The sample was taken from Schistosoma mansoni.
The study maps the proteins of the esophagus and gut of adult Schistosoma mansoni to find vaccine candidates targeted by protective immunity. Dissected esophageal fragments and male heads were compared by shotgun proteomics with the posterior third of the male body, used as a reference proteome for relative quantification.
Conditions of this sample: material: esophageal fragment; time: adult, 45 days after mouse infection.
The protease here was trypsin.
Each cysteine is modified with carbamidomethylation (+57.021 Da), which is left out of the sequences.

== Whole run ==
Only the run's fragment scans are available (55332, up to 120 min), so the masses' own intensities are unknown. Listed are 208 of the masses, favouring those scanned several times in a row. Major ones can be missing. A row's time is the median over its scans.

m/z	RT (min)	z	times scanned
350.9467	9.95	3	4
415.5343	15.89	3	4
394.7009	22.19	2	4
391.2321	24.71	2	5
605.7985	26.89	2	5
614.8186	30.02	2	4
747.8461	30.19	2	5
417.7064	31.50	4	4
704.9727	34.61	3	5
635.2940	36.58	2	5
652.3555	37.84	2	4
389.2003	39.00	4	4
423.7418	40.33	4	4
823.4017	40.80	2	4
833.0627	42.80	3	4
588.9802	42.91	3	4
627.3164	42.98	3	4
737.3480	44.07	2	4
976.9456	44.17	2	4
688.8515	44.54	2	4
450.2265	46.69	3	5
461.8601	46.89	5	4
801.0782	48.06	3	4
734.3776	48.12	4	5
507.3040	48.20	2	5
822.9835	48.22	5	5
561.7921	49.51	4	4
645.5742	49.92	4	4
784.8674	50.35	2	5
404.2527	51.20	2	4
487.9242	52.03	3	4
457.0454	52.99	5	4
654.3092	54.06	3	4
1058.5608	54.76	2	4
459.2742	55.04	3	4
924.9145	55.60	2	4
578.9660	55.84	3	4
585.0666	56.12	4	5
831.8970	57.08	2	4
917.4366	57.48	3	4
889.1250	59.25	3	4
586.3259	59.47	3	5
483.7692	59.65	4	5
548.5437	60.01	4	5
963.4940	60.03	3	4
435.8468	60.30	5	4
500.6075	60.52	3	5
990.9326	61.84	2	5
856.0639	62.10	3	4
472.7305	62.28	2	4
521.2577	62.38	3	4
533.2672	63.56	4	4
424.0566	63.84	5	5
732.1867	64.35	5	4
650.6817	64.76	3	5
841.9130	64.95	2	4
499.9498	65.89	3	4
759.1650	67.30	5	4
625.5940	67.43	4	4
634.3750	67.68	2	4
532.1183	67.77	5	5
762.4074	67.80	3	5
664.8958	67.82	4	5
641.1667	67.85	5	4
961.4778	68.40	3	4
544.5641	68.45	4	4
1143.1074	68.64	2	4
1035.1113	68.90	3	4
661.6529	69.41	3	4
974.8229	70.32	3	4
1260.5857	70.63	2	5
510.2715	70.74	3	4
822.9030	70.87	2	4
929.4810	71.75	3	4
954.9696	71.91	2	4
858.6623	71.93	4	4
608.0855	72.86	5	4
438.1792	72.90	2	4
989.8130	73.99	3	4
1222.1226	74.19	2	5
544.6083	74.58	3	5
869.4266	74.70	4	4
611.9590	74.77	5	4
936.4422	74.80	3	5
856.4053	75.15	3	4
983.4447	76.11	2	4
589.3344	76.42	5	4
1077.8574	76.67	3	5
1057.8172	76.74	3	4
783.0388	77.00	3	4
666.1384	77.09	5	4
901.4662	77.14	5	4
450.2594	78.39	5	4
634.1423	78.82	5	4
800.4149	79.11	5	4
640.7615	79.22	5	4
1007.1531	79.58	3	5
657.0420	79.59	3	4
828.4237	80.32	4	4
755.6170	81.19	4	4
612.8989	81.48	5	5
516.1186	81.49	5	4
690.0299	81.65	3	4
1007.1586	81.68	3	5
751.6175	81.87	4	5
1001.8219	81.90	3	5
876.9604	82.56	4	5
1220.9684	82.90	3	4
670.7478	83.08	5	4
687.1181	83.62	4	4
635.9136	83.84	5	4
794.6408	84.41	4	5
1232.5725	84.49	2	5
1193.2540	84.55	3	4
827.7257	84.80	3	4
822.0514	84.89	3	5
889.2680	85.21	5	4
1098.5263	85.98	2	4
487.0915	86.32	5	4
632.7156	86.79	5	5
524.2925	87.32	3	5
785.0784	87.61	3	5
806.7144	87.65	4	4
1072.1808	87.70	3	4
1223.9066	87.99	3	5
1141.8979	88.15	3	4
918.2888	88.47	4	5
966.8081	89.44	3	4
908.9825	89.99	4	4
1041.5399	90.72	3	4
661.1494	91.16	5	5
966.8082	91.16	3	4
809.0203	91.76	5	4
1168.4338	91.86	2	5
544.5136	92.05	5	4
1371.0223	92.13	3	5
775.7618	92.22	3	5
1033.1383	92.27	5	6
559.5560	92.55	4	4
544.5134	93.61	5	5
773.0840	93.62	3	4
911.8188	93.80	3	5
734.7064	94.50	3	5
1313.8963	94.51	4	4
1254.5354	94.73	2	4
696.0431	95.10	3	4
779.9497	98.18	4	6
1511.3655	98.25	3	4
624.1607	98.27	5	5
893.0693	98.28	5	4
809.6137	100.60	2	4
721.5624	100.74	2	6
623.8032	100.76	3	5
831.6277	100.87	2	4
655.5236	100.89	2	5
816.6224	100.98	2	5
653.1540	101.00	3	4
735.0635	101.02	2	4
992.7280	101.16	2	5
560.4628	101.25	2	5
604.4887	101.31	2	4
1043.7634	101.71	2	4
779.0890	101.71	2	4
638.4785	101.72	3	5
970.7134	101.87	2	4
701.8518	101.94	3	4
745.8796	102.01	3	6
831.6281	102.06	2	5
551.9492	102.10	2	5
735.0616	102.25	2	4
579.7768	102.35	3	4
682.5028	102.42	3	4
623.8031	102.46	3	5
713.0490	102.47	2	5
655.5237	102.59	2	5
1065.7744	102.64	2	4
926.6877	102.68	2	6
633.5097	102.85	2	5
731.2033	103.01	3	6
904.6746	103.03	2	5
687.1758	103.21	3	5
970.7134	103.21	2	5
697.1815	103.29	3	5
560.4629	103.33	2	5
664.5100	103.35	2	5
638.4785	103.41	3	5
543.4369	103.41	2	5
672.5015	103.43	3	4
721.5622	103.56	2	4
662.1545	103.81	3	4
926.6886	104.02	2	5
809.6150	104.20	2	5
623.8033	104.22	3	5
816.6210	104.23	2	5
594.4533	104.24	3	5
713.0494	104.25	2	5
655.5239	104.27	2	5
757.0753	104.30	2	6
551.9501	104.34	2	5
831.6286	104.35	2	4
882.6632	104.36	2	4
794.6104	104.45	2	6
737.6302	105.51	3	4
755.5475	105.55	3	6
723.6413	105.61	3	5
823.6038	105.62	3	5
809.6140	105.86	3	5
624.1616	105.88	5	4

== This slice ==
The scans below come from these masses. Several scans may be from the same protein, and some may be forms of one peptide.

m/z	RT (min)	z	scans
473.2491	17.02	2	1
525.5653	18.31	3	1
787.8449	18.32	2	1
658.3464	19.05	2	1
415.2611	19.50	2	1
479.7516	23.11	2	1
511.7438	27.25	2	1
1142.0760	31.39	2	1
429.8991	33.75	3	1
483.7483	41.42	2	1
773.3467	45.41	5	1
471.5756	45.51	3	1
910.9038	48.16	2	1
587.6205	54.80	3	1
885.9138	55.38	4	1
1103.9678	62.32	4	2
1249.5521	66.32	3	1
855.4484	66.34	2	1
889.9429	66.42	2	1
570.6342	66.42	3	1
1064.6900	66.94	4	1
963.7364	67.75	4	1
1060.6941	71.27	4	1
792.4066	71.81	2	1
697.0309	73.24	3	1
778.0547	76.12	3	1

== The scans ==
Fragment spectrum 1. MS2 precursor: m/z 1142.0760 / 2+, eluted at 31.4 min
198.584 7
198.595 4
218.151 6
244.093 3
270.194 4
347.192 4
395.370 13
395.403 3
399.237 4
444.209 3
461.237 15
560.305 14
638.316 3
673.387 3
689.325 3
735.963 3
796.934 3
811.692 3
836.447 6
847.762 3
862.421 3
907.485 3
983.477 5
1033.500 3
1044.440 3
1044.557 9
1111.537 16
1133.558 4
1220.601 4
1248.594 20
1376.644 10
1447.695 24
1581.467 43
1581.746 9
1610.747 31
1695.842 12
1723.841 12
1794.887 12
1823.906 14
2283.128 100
Fragment matches: y2 at 218.151; internal-NE at 244.093; b2 at 270.194; y3 at 347.192; b3 at 399.237; y4-NH3 at 444.209; y4 at 461.237; y5 at 560.305; y6 at 673.387; y7 at 836.447; b14²⁺ at 862.421; y8 at 907.485; b8 at 983.477; b17²⁺ at 1033.500; b9 at 1111.537; p-NH3²⁺ at 1133.558; a10 at 1220.601; b10 at 1248.594; b11 at 1376.644; b12 at 1447.695; b13 at 1610.747; a14 at 1695.842; b14 at 1723.841; p at 2283.128
Rank 1: IREPTQEEQHQAYIVNEAK
Posterior probability: 99%
Protein: HATPase_c domain-containing protein (A0A5K4FAB9)

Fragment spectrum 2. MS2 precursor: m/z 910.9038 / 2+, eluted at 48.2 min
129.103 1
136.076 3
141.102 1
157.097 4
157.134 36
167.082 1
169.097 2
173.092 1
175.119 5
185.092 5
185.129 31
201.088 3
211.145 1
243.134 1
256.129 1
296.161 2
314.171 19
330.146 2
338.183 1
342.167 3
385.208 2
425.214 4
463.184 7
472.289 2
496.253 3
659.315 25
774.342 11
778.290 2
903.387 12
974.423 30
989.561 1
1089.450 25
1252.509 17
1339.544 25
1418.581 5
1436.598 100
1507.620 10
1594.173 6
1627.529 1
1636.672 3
Fragment matches: Imm-Y at 136.076; internal-AP-CO at 141.102; internal-PS-CO at 157.097; a2 at 157.134; internal-PS-H2O at 167.082; internal-AP at 169.097; internal-EA-CO at 173.092; y1 at 175.119; internal-PS at 185.092; b2 at 185.129; internal-EA at 201.088; internal-IE at 243.134; internal-APS at 256.129; b3-H2O at 296.161; b3 at 314.171; y2 at 338.183; b4 at 385.208; y3 at 425.214; internal-PSYD at 463.184; y4 at 496.253; y5 at 659.315; y6 at 774.342; y7 at 903.387; y8 at 974.423; y9 at 1089.450; y10 at 1252.509; y11 at 1339.544; y12-H2O at 1418.581; y12 at 1436.598; y14 at 1636.672
Rank 1: AIEAPSYDAEDYASYR
Posterior probability: 99%
Protein: Presequence protease, mitochondrial (A0A3Q0KP01)

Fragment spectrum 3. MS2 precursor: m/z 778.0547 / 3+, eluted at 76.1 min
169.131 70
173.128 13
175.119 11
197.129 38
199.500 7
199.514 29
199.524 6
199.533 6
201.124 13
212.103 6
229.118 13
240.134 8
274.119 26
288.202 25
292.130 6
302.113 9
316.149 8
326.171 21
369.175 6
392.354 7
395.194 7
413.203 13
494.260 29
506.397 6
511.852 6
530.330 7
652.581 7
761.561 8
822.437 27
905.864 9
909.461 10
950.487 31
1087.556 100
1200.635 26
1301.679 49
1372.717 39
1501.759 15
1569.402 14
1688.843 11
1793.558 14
Fragment matches: internal-PV-CO at 169.131; y1 at 175.119; internal-PV at 197.129; internal-VE-CO at 201.124; internal-VE at 229.118; y2 at 288.202; a3 at 292.130; b3-H2O at 302.113; internal-VES at 316.149; internal-PVE at 326.171; internal-PVES at 413.203; y4 at 530.330; y6 at 822.437; y7 at 950.487; y8 at 1087.556; y9 at 1200.635; y10 at 1301.679; y11 at 1372.717; y12 at 1501.759
Rank 1: DGFPVESVEATLHQYELEIR
Posterior probability: 99%
Protein: Presequence protease, mitochondrial (A0A3Q0KP01)

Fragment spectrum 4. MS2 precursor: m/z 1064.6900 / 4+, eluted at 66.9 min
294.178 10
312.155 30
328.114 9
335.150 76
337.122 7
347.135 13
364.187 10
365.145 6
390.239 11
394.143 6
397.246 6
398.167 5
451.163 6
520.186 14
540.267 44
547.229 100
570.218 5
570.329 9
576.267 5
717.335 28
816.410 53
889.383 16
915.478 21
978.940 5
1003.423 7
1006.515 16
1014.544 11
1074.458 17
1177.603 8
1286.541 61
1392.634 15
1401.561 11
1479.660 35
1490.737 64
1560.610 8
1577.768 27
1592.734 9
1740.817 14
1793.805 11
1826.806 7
Fragment matches: internal-PDV at 312.155; b3-NH3 at 328.114; y2 at 335.150; internal-PDAN at 398.167; internal-PDVLD at 540.267; y4 at 547.229; internal-PDANGD at 570.218; y6 at 717.335; y8 at 889.383; y9 at 1003.423; y10 at 1074.458; y12 at 1286.541; y13 at 1401.561
Rank 1: TQDSDM[Oxidation]DGLLNHVDEDDDNDGIPDVLDPDANGDGIPDCR
Posterior probability: 60%
Protein: HATPase_c domain-containing protein (A0A5K4FAB9), if the peptide is right
Probable second peptide in the scan: LYIYSPDTYVVPELDGSAK/2 at m/z 1065.54, with b3 at 390.239; y8 at 816.410; y9 at 915.478; y10 at 1014.544; y11 at 1177.603; y14 at 1490.737; y15 at 1577.768

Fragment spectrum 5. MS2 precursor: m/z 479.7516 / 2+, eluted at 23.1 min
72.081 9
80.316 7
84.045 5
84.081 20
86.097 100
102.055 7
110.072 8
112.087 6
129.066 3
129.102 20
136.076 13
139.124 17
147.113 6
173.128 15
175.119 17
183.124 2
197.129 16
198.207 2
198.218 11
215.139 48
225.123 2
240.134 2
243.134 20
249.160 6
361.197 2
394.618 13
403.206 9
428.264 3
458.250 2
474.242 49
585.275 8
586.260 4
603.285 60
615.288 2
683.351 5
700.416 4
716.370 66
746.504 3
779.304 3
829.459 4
Fragment matches: Imm-E-H2O at 84.045; Imm-L/I at 86.097; a1 at 102.055; Imm-R-NH3 at 112.087; y1 at 175.119; a2 at 215.139; b2-H2O at 225.123; b2 at 243.134; y3 at 403.206; y4 at 474.242; y5-H2O at 585.275; y5-NH3 at 586.260; y5 at 603.285; y6 at 716.370; y7 at 829.459
Rank 1: EIIEANNR
Posterior probability: 99%
Protein: Septin (S5XLH6)

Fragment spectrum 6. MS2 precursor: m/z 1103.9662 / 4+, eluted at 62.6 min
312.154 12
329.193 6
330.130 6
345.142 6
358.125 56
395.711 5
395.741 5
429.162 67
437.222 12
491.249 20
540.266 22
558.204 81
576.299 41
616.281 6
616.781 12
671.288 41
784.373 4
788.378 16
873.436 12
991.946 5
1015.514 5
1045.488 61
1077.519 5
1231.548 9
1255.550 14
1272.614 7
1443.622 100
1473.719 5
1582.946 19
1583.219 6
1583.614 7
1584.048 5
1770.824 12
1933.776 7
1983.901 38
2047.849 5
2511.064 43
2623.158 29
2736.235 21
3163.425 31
Fragment matches: internal-PDV at 312.154; b3 at 345.142; y7²⁺ at 437.222; y3 at 491.249; internal-PDVLD at 540.266; y11²⁺ at 616.281; y7 at 873.436; y18²⁺ at 991.946; y9 at 1045.488; y11 at 1231.548; y13 at 1443.622; y16 at 1770.824
Rank 1: TQDSDM[Oxidation]DGLLNHVDEDDDNDGIPDVLDPDAN[Deamidated]GDGIPDCRR
Posterior probability: 55%
Protein: HATPase_c domain-containing protein (A0A5K4FAB9), if the peptide is right

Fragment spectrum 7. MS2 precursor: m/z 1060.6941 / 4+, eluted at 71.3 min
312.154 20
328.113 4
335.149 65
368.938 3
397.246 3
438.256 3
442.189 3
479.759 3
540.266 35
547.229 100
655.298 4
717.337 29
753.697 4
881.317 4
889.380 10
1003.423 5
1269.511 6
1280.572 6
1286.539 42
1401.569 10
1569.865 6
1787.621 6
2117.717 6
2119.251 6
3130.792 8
Fragment matches: internal-PDV at 312.154; b3-NH3 at 328.113; y2 at 335.149; internal-PDVLD at 540.266; y4 at 547.229; y6 at 717.337; y8 at 889.380; y9 at 1003.423; y12-NH3 at 1269.511; y12 at 1286.539; y13 at 1401.569
Rank 1: TQDSDMDGLLNHVDEDDDNDGIPDVLDPDANGDGIPDCR
Posterior probability: 60%
Protein: HATPase_c domain-containing protein (A0A5K4FAB9), if the peptide is right

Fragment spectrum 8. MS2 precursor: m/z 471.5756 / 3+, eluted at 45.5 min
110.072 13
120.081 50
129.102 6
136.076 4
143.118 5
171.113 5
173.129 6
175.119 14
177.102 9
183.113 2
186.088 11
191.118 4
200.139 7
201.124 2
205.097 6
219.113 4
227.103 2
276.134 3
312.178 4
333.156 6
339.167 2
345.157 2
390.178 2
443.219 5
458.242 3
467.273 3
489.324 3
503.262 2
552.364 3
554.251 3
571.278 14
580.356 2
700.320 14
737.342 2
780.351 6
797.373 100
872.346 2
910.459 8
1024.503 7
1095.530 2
Fragment matches: Imm-H at 110.072; Imm-F at 120.081; a2 at 143.118; b2 at 171.113; y1 at 175.119; internal-GF-CO at 177.102; internal-AN at 186.088; internal-FA-CO at 191.118; internal-GF at 205.097; internal-FA at 219.113; internal-PE at 227.103; internal-GFA at 276.134; y2 at 312.178; internal-FAN at 333.156; internal-GFAN at 390.178; y3 at 443.219; b5 at 503.262; y4-NH3 at 554.251; y4 at 571.278; y5 at 700.320; y6-NH3 at 780.351; y6 at 797.373; y7 at 910.459; y8 at 1024.503; y9 at 1095.530
Rank 1: LGFANLPEQMHR
Posterior probability: 99%
Protein: Septin (S5XLH6)

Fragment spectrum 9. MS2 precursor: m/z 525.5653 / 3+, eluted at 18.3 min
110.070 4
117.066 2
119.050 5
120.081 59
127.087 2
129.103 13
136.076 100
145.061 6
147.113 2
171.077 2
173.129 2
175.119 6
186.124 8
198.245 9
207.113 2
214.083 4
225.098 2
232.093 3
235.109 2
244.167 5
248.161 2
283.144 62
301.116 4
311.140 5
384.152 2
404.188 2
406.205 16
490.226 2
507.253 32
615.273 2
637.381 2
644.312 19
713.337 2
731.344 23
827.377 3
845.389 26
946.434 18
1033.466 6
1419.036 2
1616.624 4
Fragment matches: Imm-H at 110.070; internal-SG-CO at 117.066; Imm-F at 120.081; Imm-Y at 136.076; internal-SG at 145.061; y1 at 175.119; internal-FS-CO at 207.113; internal-SGS-H2O at 214.083; internal-SH at 225.098; internal-SGS at 232.093; internal-FS at 235.109; a2 at 283.144; b2 at 311.140; y4 at 406.205; y5-NH3 at 490.226; y5 at 507.253; y6 at 644.312; y7-H2O at 713.337; y7 at 731.344; y8-H2O at 827.377; y8 at 845.389; y9 at 946.434; y10 at 1033.466
Rank 1: YFSGSSTNSHTGSSR
Posterior probability: 99%
Protein: Septin (S5XLH6)

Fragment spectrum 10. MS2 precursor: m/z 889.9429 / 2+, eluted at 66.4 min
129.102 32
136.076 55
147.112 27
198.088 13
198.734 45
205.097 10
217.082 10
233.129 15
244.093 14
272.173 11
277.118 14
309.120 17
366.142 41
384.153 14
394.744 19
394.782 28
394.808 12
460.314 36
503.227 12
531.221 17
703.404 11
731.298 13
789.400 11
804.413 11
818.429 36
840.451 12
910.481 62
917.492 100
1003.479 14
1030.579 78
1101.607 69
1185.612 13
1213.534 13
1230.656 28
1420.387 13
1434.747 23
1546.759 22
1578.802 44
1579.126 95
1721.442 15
Fragment matches: y1-H2O at 129.102; y1 at 147.112; internal-GF at 205.097; b3 at 244.093; internal-FE at 277.118; b5-H2O at 384.153; y4 at 460.314; b6-H2O at 531.221; y6 at 703.404; b8-H2O at 731.298; y7 at 818.429; y8 at 917.492; y9 at 1030.579; y10 at 1101.607; y11 at 1230.656; y13 at 1434.747
Rank 1: EGGTGFEAIVDQDSLLK
Posterior probability: 99%
Protein: Septin (S5XLH6)

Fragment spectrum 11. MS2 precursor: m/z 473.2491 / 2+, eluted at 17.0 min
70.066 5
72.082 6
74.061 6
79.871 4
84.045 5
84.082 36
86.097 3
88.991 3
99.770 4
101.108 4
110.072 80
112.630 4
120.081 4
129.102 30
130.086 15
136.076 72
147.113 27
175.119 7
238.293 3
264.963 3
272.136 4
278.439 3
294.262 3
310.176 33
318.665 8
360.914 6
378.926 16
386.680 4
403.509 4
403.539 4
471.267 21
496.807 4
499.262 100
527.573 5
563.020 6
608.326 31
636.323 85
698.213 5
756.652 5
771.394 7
Fragment matches: Imm-K-NH3 at 84.082; Imm-L/I at 86.097; Imm-K at 101.108; Imm-H at 110.072; y1-H2O at 129.102; y1-NH3 at 130.086; Imm-Y at 136.076; y1 at 147.113; b2 at 272.136; y2 at 310.176; b6²⁺ at 318.665; a5 at 471.267; b5 at 499.262; a6 at 608.326; b6 at 636.323
Rank 1: RDGGLHYK
Posterior probability: 90%
Protein: HATPase_c domain-containing protein (A0A5K4FAB9)

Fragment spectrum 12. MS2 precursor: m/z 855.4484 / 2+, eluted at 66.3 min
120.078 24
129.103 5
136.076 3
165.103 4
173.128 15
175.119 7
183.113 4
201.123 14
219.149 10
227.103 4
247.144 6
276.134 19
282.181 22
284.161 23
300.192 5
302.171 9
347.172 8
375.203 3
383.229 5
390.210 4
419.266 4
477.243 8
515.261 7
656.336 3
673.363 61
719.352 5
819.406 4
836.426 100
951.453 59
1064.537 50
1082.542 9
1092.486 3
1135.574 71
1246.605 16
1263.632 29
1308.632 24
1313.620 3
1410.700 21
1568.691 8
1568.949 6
Fragment matches: Imm-F at 120.078; Imm-Y at 136.076; a2 at 173.128; y1 at 175.119; b2-H2O at 183.113; b2 at 201.123; internal-VF-CO at 219.149; internal-VF at 247.144; internal-FQ at 276.134; b3-H2O at 282.181; internal-PVS at 284.161; b3 at 300.192; internal-FQA at 347.172; internal-VFQ at 375.203; y4 at 390.210; y5 at 477.243; y7-NH3 at 656.336; y7 at 673.363; y8-NH3 at 819.406; y8 at 836.426; y9 at 951.453; y10 at 1064.537; y11 at 1135.574; y12-NH3 at 1246.605; y12 at 1263.632; y13 at 1410.700
Rank 1: LSVFQALDYPVSAGSR
Posterior probability: 99%
Protein: Presequence protease, mitochondrial (A0A3Q0KP01)

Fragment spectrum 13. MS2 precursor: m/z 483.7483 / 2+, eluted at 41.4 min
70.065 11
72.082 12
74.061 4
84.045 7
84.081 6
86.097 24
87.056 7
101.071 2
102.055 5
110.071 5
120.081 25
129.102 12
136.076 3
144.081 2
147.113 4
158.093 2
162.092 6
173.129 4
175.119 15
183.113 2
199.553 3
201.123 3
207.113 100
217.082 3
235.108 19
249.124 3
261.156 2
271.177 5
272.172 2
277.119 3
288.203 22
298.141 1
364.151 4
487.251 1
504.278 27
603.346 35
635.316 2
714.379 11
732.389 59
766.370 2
Fragment matches: Imm-V at 72.082; Imm-E-H2O at 84.045; Imm-L/I at 86.097; Imm-E at 102.055; Imm-F at 120.081; y1-NH3 at 158.093; y1 at 175.119; a2 at 207.113; internal-SE at 217.082; b2 at 235.108; internal-FE-CO at 249.124; y2-NH3 at 271.177; internal-FE at 277.119; y2 at 288.203; b3 at 364.151; y4-NH3 at 487.251; y4 at 504.278; y5 at 603.346; y6-H2O at 714.379; y6 at 732.389
Rank 1: SFEVSELR
Posterior probability: 99%
Protein: Presequence protease, mitochondrial (A0A3Q0KP01)

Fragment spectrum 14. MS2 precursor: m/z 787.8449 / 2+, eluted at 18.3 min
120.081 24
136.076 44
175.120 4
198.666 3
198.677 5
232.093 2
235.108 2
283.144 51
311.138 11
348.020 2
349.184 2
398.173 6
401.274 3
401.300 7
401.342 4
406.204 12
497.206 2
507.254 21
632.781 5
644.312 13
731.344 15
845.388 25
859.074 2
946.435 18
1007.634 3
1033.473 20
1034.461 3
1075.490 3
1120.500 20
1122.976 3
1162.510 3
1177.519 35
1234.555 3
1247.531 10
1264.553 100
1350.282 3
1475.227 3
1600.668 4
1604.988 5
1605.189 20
Same neutral mass as scan 9, at another charge and at about the same time. Shared peaks include that scan's y1, y4, y5, y6, y7, y8, y9 and y10.
Fragment matches: Imm-F at 120.081; Imm-Y at 136.076; y1 at 175.120; internal-SGS at 232.093; internal-FS at 235.108; a2 at 283.144; b2 at 311.138; y3 at 349.184; b3 at 398.173; y4 at 406.204; y5 at 507.254; y13²⁺ at 632.781; y6 at 644.312; y7 at 731.344; y8 at 845.388; y9 at 946.435; y10 at 1033.473; y11 at 1120.500; y12 at 1177.519; y13-NH3 at 1247.531; y13 at 1264.553
Rank 1: YFSGSSTNSHTGSSR
Posterior probability: 99%
Protein: Septin (S5XLH6)

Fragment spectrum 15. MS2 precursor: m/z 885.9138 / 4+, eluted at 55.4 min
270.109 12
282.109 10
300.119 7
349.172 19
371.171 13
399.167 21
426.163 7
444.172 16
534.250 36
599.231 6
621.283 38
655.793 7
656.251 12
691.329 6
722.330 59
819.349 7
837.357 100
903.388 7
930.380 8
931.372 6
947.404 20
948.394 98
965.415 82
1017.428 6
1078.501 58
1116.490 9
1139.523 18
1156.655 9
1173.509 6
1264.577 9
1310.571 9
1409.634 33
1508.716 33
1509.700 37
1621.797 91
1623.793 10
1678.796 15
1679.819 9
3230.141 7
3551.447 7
Fragment matches: internal-GPD at 270.109; internal-PDS-H2O at 282.109; internal-PDS at 300.119; y3 at 349.172; internal-PDW at 399.167; y5 at 534.250; internal-PDSSPD at 599.231; y6 at 621.283; b12²⁺ at 655.793; y7 at 722.330; y8-H2O at 819.349; y8 at 837.357; b8 at 903.388; y9-H2O at 947.404; y9-NH3 at 948.394; y9 at 965.415; b9 at 1017.428; y10 at 1078.501; b10 at 1116.490; b11 at 1173.509; y11 at 1264.577; b12 at 1310.571; b13 at 1409.634; b14 at 1508.716; b15 at 1621.797; b16 at 1678.796
Rank 1: LSDTSDFHNVGHVVIGPDSSPDWIQDTSGQDSK
Posterior probability: 99%
Protein: Presequence protease, mitochondrial (A0A3Q0KP01)

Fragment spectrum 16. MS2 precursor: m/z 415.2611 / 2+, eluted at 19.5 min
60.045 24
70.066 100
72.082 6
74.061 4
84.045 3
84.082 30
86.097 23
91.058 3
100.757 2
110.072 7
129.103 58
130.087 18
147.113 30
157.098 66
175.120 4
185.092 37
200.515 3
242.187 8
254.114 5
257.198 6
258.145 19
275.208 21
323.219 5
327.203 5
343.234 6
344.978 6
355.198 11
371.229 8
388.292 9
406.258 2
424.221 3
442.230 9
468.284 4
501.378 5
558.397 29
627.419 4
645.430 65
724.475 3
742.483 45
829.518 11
Fragment matches: a1 at 60.045; Imm-P at 70.066; Imm-K-NH3 at 84.082; Imm-L/I at 86.097; y1-H2O at 129.103; y1-NH3 at 130.087; y1 at 147.113; a2 at 157.098; b2 at 185.092; internal-IK at 242.187; b3-H2O at 254.114; y2-H2O at 257.198; internal-SGL at 258.145; y2 at 275.208; y6²⁺ at 323.219; internal-PSGL at 355.198; internal-SGLI at 371.229; y3 at 388.292; p-H2O²⁺ at 406.258; b5-H2O at 424.221; b5 at 442.230; internal-PSGLI at 468.284; y4 at 501.378; y5 at 558.397; y6-H2O at 627.419; y6 at 645.430; y7-H2O at 724.475; y7 at 742.483; p at 829.518
Rank 1: SPSGLIKK
Posterior probability: 99%
Protein: HATPase_c domain-containing protein (A0A5K4FAB9)

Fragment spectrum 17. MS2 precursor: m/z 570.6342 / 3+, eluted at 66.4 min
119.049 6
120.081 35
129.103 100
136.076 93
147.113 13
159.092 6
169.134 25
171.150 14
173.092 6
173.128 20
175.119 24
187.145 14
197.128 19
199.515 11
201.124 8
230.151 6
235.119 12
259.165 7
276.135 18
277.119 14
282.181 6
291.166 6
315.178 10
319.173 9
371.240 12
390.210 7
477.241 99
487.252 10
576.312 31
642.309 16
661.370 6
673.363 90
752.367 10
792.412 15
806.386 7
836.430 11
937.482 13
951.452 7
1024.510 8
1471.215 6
Same neutral mass as scan 12, at another charge and at about the same time. Recurring here: scan 12's b2, y1, y4, y5, y7, y8 and y9.
Fragment matches: Imm-F at 120.081; Imm-Y at 136.076; internal-PV-CO at 169.134; a2 at 173.128; y1 at 175.119; internal-PV at 197.128; b2 at 201.124; internal-FQ at 276.135; b3-H2O at 282.181; y3 at 319.173; y4 at 390.210; y5 at 477.241; y6 at 576.312; y7 at 673.363; y8 at 836.430; y9 at 951.452
Rank 1: LSVFQALDYPVSAGSR
Posterior probability: 99%
Protein: Presequence protease, mitochondrial (A0A3Q0KP01)

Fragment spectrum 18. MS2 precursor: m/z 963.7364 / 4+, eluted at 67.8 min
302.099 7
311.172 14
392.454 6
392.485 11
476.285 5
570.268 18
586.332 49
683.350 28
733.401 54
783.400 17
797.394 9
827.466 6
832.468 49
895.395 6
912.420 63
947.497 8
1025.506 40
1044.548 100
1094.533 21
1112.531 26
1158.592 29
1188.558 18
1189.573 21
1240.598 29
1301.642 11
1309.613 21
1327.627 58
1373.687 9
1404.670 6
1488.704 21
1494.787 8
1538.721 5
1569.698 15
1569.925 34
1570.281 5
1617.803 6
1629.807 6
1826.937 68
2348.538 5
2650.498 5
Fragment matches: internal-PNV at 311.172; b5 at 570.268; y5 at 586.332; b6 at 683.350; y6 at 733.401; b7 at 797.394; y7 at 832.468; b8-NH3 at 895.395; b8 at 912.420; y8 at 947.497; b9 at 1025.506; y9 at 1044.548; b10-H2O at 1094.533; b10 at 1112.531; y10 at 1158.592; b11 at 1240.598; b12-H2O at 1309.613; b12 at 1327.627; y12 at 1373.687; y13 at 1488.704; b14 at 1538.721; y16 at 1826.937
Rank 1: HLDGFLNDLSQSPNVSTSLPIKDSQNPDVFPNISR
Posterior probability: 99%
Protein: Presequence protease, mitochondrial (A0A3Q0KP01)

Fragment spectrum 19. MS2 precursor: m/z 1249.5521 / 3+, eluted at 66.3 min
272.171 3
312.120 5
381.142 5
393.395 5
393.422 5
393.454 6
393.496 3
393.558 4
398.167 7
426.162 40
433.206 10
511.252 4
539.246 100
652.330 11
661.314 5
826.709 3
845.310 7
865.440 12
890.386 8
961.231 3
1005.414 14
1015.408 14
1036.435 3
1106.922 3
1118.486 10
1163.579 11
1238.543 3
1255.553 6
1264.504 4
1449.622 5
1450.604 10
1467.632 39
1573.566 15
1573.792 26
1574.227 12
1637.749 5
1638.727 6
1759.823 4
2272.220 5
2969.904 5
Fragment matches: b3 at 312.120; a4 at 398.167; b4 at 426.162; y4 at 433.206; a5 at 511.252; b5 at 539.246; b6 at 652.330; y6 at 661.314; b8 at 865.440; y8 at 890.386; y9 at 1005.414; y10 at 1118.486; y11-NH3 at 1238.543; y11 at 1255.553; y13-H2O at 1449.622; y13-NH3 at 1450.604; y13 at 1467.632; y15 at 1637.749
Rank 1: [Gln->pyro-Glu]-QEANLLNVDLGDPNDKDCDGIPDHIDNDLDNDGK
Posterior probability: 90%
Protein: HATPase_c domain-containing protein (A0A5K4FAB9)

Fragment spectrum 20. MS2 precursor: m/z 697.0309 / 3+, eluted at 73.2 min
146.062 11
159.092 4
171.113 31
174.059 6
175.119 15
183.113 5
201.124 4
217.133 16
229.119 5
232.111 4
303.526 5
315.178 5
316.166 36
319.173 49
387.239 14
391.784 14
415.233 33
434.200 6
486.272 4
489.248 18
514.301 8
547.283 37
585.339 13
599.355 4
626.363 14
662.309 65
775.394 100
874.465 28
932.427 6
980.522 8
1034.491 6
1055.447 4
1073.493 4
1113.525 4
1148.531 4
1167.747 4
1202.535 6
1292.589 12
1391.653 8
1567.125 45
Fragment matches: b2 at 171.113; y1 at 175.119; internal-ID-CO at 201.124; internal-ID at 229.119; internal-PFA at 316.166; y3 at 319.173; internal-PFAV at 415.233; y4 at 434.200; internal-PFAVV at 514.301; y5 at 547.283; b6 at 599.355; y6 at 662.309; y7 at 775.394; y8 at 874.465; y9 at 1034.491; y10 at 1148.531; y12 at 1292.589; y13 at 1391.653
Rank 1: AVLPFAVVGSNCVIDLDGSR
Posterior probability: 99%
Protein: Septin (S5XLH6)

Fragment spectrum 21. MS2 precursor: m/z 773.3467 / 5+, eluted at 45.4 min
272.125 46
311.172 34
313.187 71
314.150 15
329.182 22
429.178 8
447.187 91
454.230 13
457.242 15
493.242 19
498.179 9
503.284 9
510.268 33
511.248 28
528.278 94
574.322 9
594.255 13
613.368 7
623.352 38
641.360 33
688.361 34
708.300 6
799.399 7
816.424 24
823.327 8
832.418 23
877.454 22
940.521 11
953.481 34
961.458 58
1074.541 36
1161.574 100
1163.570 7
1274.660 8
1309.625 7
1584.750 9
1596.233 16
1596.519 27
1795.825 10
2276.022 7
Fragment matches: b3-H2O at 311.172; internal-IQA at 313.187; b3 at 329.182; internal-PSFD at 447.187; b4 at 457.242; y4 at 503.284; b5-H2O at 510.268; b5-NH3 at 511.248; b5 at 528.278; y5 at 574.322; internal-PSFDF at 594.255; a6 at 613.368; b6-H2O at 623.352; b6 at 641.360; y6 at 688.361; internal-PSFDFN at 708.300; y7-NH3 at 799.399; y7 at 816.424; y8 at 953.481; y11 at 1309.625; y15 at 1795.825
Rank 1: NTIQAIPSFDFNDNM[Oxidation]NDNPDHHNNQHQNANELK
Posterior probability: 90%
Protein: HATPase_c domain-containing protein (A0A5K4FAB9)
Probable second peptide in the scan: AEALSIETNAELER/2 at m/z 773.39, with b3 at 272.125; y7 at 832.418; y8 at 961.458; y9 at 1074.541; y10 at 1161.574; y11 at 1274.660

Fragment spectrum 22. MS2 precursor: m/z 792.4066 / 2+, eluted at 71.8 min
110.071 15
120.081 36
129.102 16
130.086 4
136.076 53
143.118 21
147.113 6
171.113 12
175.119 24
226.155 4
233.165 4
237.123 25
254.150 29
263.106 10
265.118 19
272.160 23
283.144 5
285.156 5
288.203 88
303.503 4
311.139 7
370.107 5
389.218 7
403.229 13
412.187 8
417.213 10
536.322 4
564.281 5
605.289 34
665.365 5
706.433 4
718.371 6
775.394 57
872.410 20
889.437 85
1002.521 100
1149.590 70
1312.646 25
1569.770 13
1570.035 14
Fragment matches: Imm-F at 120.081; Imm-Y at 136.076; a2 at 143.118; b2 at 171.113; y1 at 175.119; internal-TY-CO at 237.123; b3-H2O at 254.150; internal-TY at 265.118; b3 at 272.160; internal-YF-CO at 283.144; internal-LNG at 285.156; y2 at 288.203; internal-YF at 311.139; y3 at 403.229; internal-TYF at 412.187; b4-H2O at 417.213; b5-H2O at 564.281; y5 at 605.289; y6 at 718.371; y7 at 775.394; y8-NH3 at 872.410; y8 at 889.437; y9 at 1002.521; y10 at 1149.590; y11 at 1312.646
Rank 1: GLTYFLNGISDDLR
Posterior probability: 99%
Protein: Presequence protease, mitochondrial (A0A3Q0KP01)

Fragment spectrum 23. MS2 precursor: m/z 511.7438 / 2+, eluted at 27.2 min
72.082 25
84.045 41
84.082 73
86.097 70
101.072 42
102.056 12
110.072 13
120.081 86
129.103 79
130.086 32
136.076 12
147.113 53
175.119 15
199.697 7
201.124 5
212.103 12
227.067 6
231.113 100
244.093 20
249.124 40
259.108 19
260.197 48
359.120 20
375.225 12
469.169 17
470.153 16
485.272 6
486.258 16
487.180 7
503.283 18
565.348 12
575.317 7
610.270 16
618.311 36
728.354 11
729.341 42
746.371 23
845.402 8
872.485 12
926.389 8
Fragment matches: Imm-E-H2O at 84.045; Imm-K-NH3 at 84.082; Imm-L/I at 86.097; Imm-Q at 101.072; a1 at 102.056; Imm-F at 120.081; y1-H2O at 129.103; y1-NH3 at 130.086; y1 at 147.113; internal-QD at 244.093; a2 at 249.124; b2-H2O at 259.108; y2 at 260.197; internal-DQD at 359.120; y3 at 375.225; y4-H2O at 485.272; y4-NH3 at 486.258; internal-QDQD at 487.180; y4 at 503.283; y5 at 618.311; y6-H2O at 728.354; y6-NH3 at 729.341; y6 at 746.371
Rank 1: EFQDQDIK
Posterior probability: 99%
Protein: Presequence protease, mitochondrial (A0A3Q0KP01)

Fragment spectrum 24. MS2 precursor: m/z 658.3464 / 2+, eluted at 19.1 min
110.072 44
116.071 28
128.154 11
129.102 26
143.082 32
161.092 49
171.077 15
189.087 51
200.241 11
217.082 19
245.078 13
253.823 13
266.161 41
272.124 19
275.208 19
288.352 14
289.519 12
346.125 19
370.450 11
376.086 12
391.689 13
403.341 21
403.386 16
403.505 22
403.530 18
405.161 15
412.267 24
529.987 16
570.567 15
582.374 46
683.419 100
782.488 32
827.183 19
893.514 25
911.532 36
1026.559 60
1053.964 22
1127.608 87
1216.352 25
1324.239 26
Fragment matches: Imm-H at 110.072; y1-H2O at 129.102; a2 at 161.092; b2-H2O at 171.077; b2 at 189.087; internal-TD at 217.082; internal-DE at 245.078; internal-HK at 266.161; b3-H2O at 272.124; y2 at 275.208; internal-TDE at 346.125; b4 at 405.161; y3 at 412.267; y5 at 582.374; y6 at 683.419; y7 at 782.488; y8-H2O at 893.514; y8 at 911.532; y9 at 1026.559; y10 at 1127.608
Rank 1: STTDEVTGLHKK
Posterior probability: 99%
Protein: HATPase_c domain-containing protein (A0A5K4FAB9)

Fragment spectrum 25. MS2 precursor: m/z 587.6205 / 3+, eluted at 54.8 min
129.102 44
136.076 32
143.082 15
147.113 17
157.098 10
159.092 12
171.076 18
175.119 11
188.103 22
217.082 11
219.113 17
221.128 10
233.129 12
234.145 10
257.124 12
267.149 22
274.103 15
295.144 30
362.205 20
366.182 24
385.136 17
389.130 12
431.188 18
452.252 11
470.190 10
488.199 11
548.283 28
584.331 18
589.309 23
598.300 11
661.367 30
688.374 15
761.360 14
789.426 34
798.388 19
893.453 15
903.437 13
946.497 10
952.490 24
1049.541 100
Fragment matches: y1-H2O at 129.102; Imm-Y at 136.076; y1 at 147.113; a2 at 188.103; internal-FFA at 366.182; y4 at 452.252; y5 at 589.309; internal-PYTVH at 598.300; y6 at 688.374; internal-PYTVHY at 761.360; y7 at 789.426; y8 at 952.490; y9 at 1049.541
Rank 1: NTFFAMPYTVHYAAK
Posterior probability: 99%
Protein: Presequence protease, mitochondrial (A0A3Q0KP01)

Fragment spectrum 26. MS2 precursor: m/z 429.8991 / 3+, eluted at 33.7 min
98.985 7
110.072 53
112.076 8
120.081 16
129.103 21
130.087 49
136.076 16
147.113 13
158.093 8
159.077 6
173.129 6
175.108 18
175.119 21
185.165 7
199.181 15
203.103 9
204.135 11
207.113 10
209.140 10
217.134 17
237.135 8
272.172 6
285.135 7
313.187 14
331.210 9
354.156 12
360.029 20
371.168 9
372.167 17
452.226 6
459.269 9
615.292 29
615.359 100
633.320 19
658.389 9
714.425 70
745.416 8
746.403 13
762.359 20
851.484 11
Fragment matches: Imm-H at 110.072; Imm-F at 120.081; y1-NH3 at 158.093; a2 at 175.108; y1 at 175.119; b2 at 203.103; internal-HV-CO at 209.140; internal-HV at 237.135; internal-FH at 285.135; y3 at 331.210; internal-SFH-H2O at 354.156; internal-SFH at 372.167; y4 at 459.269; y6 at 615.359; y7 at 714.425; y8 at 851.484
Rank 1: TTSFHVGVQGVR
Posterior probability: 99%
Protein: Presequence protease, mitochondrial (A0A3Q0KP01)

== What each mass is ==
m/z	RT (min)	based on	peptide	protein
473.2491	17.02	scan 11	RDGGLHYK	HATPase_c domain-containing protein (A0A5K4FAB9)
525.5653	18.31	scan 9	YFSGSSTNSHTGSSR	Septin (S5XLH6)
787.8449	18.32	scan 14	YFSGSSTNSHTGSSR	Septin (S5XLH6)
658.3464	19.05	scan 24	STTDEVTGLHKK	HATPase_c domain-containing protein (A0A5K4FAB9)
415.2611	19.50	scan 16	SPSGLIKK	HATPase_c domain-containing protein (A0A5K4FAB9)
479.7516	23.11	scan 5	EIIEANNR	Septin (S5XLH6)
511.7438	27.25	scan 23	EFQDQDIK	Presequence protease, mitochondrial (A0A3Q0KP01)
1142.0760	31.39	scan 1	IREPTQEEQHQAYIVNEAK	HATPase_c domain-containing protein (A0A5K4FAB9)
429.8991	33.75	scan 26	TTSFHVGVQGVR	Presequence protease, mitochondrial (A0A3Q0KP01)
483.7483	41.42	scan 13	SFEVSELR	Presequence protease, mitochondrial (A0A3Q0KP01)
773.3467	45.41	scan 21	NTIQAIPSFDFNDNM[Oxidation]NDNPDHHNNQHQNANELK	HATPase_c domain-containing protein (A0A5K4FAB9)
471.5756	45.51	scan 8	LGFANLPEQMHR	Septin (S5XLH6)
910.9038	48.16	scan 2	AIEAPSYDAEDYASYR	Presequence protease, mitochondrial (A0A3Q0KP01)
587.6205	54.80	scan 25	NTFFAMPYTVHYAAK	Presequence protease, mitochondrial (A0A3Q0KP01)
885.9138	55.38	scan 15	LSDTSDFHNVGHVVIGPDSSPDWIQDTSGQDSK	Presequence protease, mitochondrial (A0A3Q0KP01)
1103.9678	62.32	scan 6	TQDSDM[Oxidation]DGLLNHVDEDDDNDGIPDVLDPDAN[Deamidated]GDGIPDCRR (uncertain)	HATPase_c domain-containing protein (A0A5K4FAB9), if the peptide is right
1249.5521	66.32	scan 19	[Gln->pyro-Glu]-QEANLLNVDLGDPNDKDCDGIPDHIDNDLDNDGK	HATPase_c domain-containing protein (A0A5K4FAB9)
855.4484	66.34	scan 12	LSVFQALDYPVSAGSR	Presequence protease, mitochondrial (A0A3Q0KP01)
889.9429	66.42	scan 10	EGGTGFEAIVDQDSLLK	Septin (S5XLH6)
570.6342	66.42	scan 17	LSVFQALDYPVSAGSR	Presequence protease, mitochondrial (A0A3Q0KP01)
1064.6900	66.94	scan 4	TQDSDM[Oxidation]DGLLNHVDEDDDNDGIPDVLDPDANGDGIPDCR (uncertain)	HATPase_c domain-containing protein (A0A5K4FAB9), if the peptide is right
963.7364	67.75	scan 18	HLDGFLNDLSQSPNVSTSLPIKDSQNPDVFPNISR	Presequence protease, mitochondrial (A0A3Q0KP01)
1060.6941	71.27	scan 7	TQDSDMDGLLNHVDEDDDNDGIPDVLDPDANGDGIPDCR (uncertain)	HATPase_c domain-containing protein (A0A5K4FAB9), if the peptide is right
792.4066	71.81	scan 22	GLTYFLNGISDDLR	Presequence protease, mitochondrial (A0A3Q0KP01)
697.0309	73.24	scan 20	AVLPFAVVGSNCVIDLDGSR	Septin (S5XLH6)
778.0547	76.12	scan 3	DGFPVESVEATLHQYELEIR	Presequence protease, mitochondrial (A0A3Q0KP01)

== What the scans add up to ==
- Scans 1, 11, 16, 19, 21 and 24: 6 peptides of HATPase_c domain-containing protein (A0A5K4FAB9). These scans cover residues 1819-1852, 1895-1902, 1906-1913, 1917-1935, 1952-1984 and 2148-2159 of its 2600 residues. Scans 4, 6 and 7 may belong here too.
- Scans 2, 3, 12, 13, 15, 17, 18, 22, 23, 25 and 26: 10 peptides of Presequence protease, mitochondrial (A0A3Q0KP01). These scans cover residues 22-29, 354-365, 386-405, 778-843, 904-911, 915-944 and 970-1002 of its 1012 residues.
- Scans 5, 8, 9, 10, 14 and 20: 5 peptides of Septin (S5XLH6). These scans cover residues 31-45, 66-77, 115-122, 281-300 and 380-396 of its 450 residues.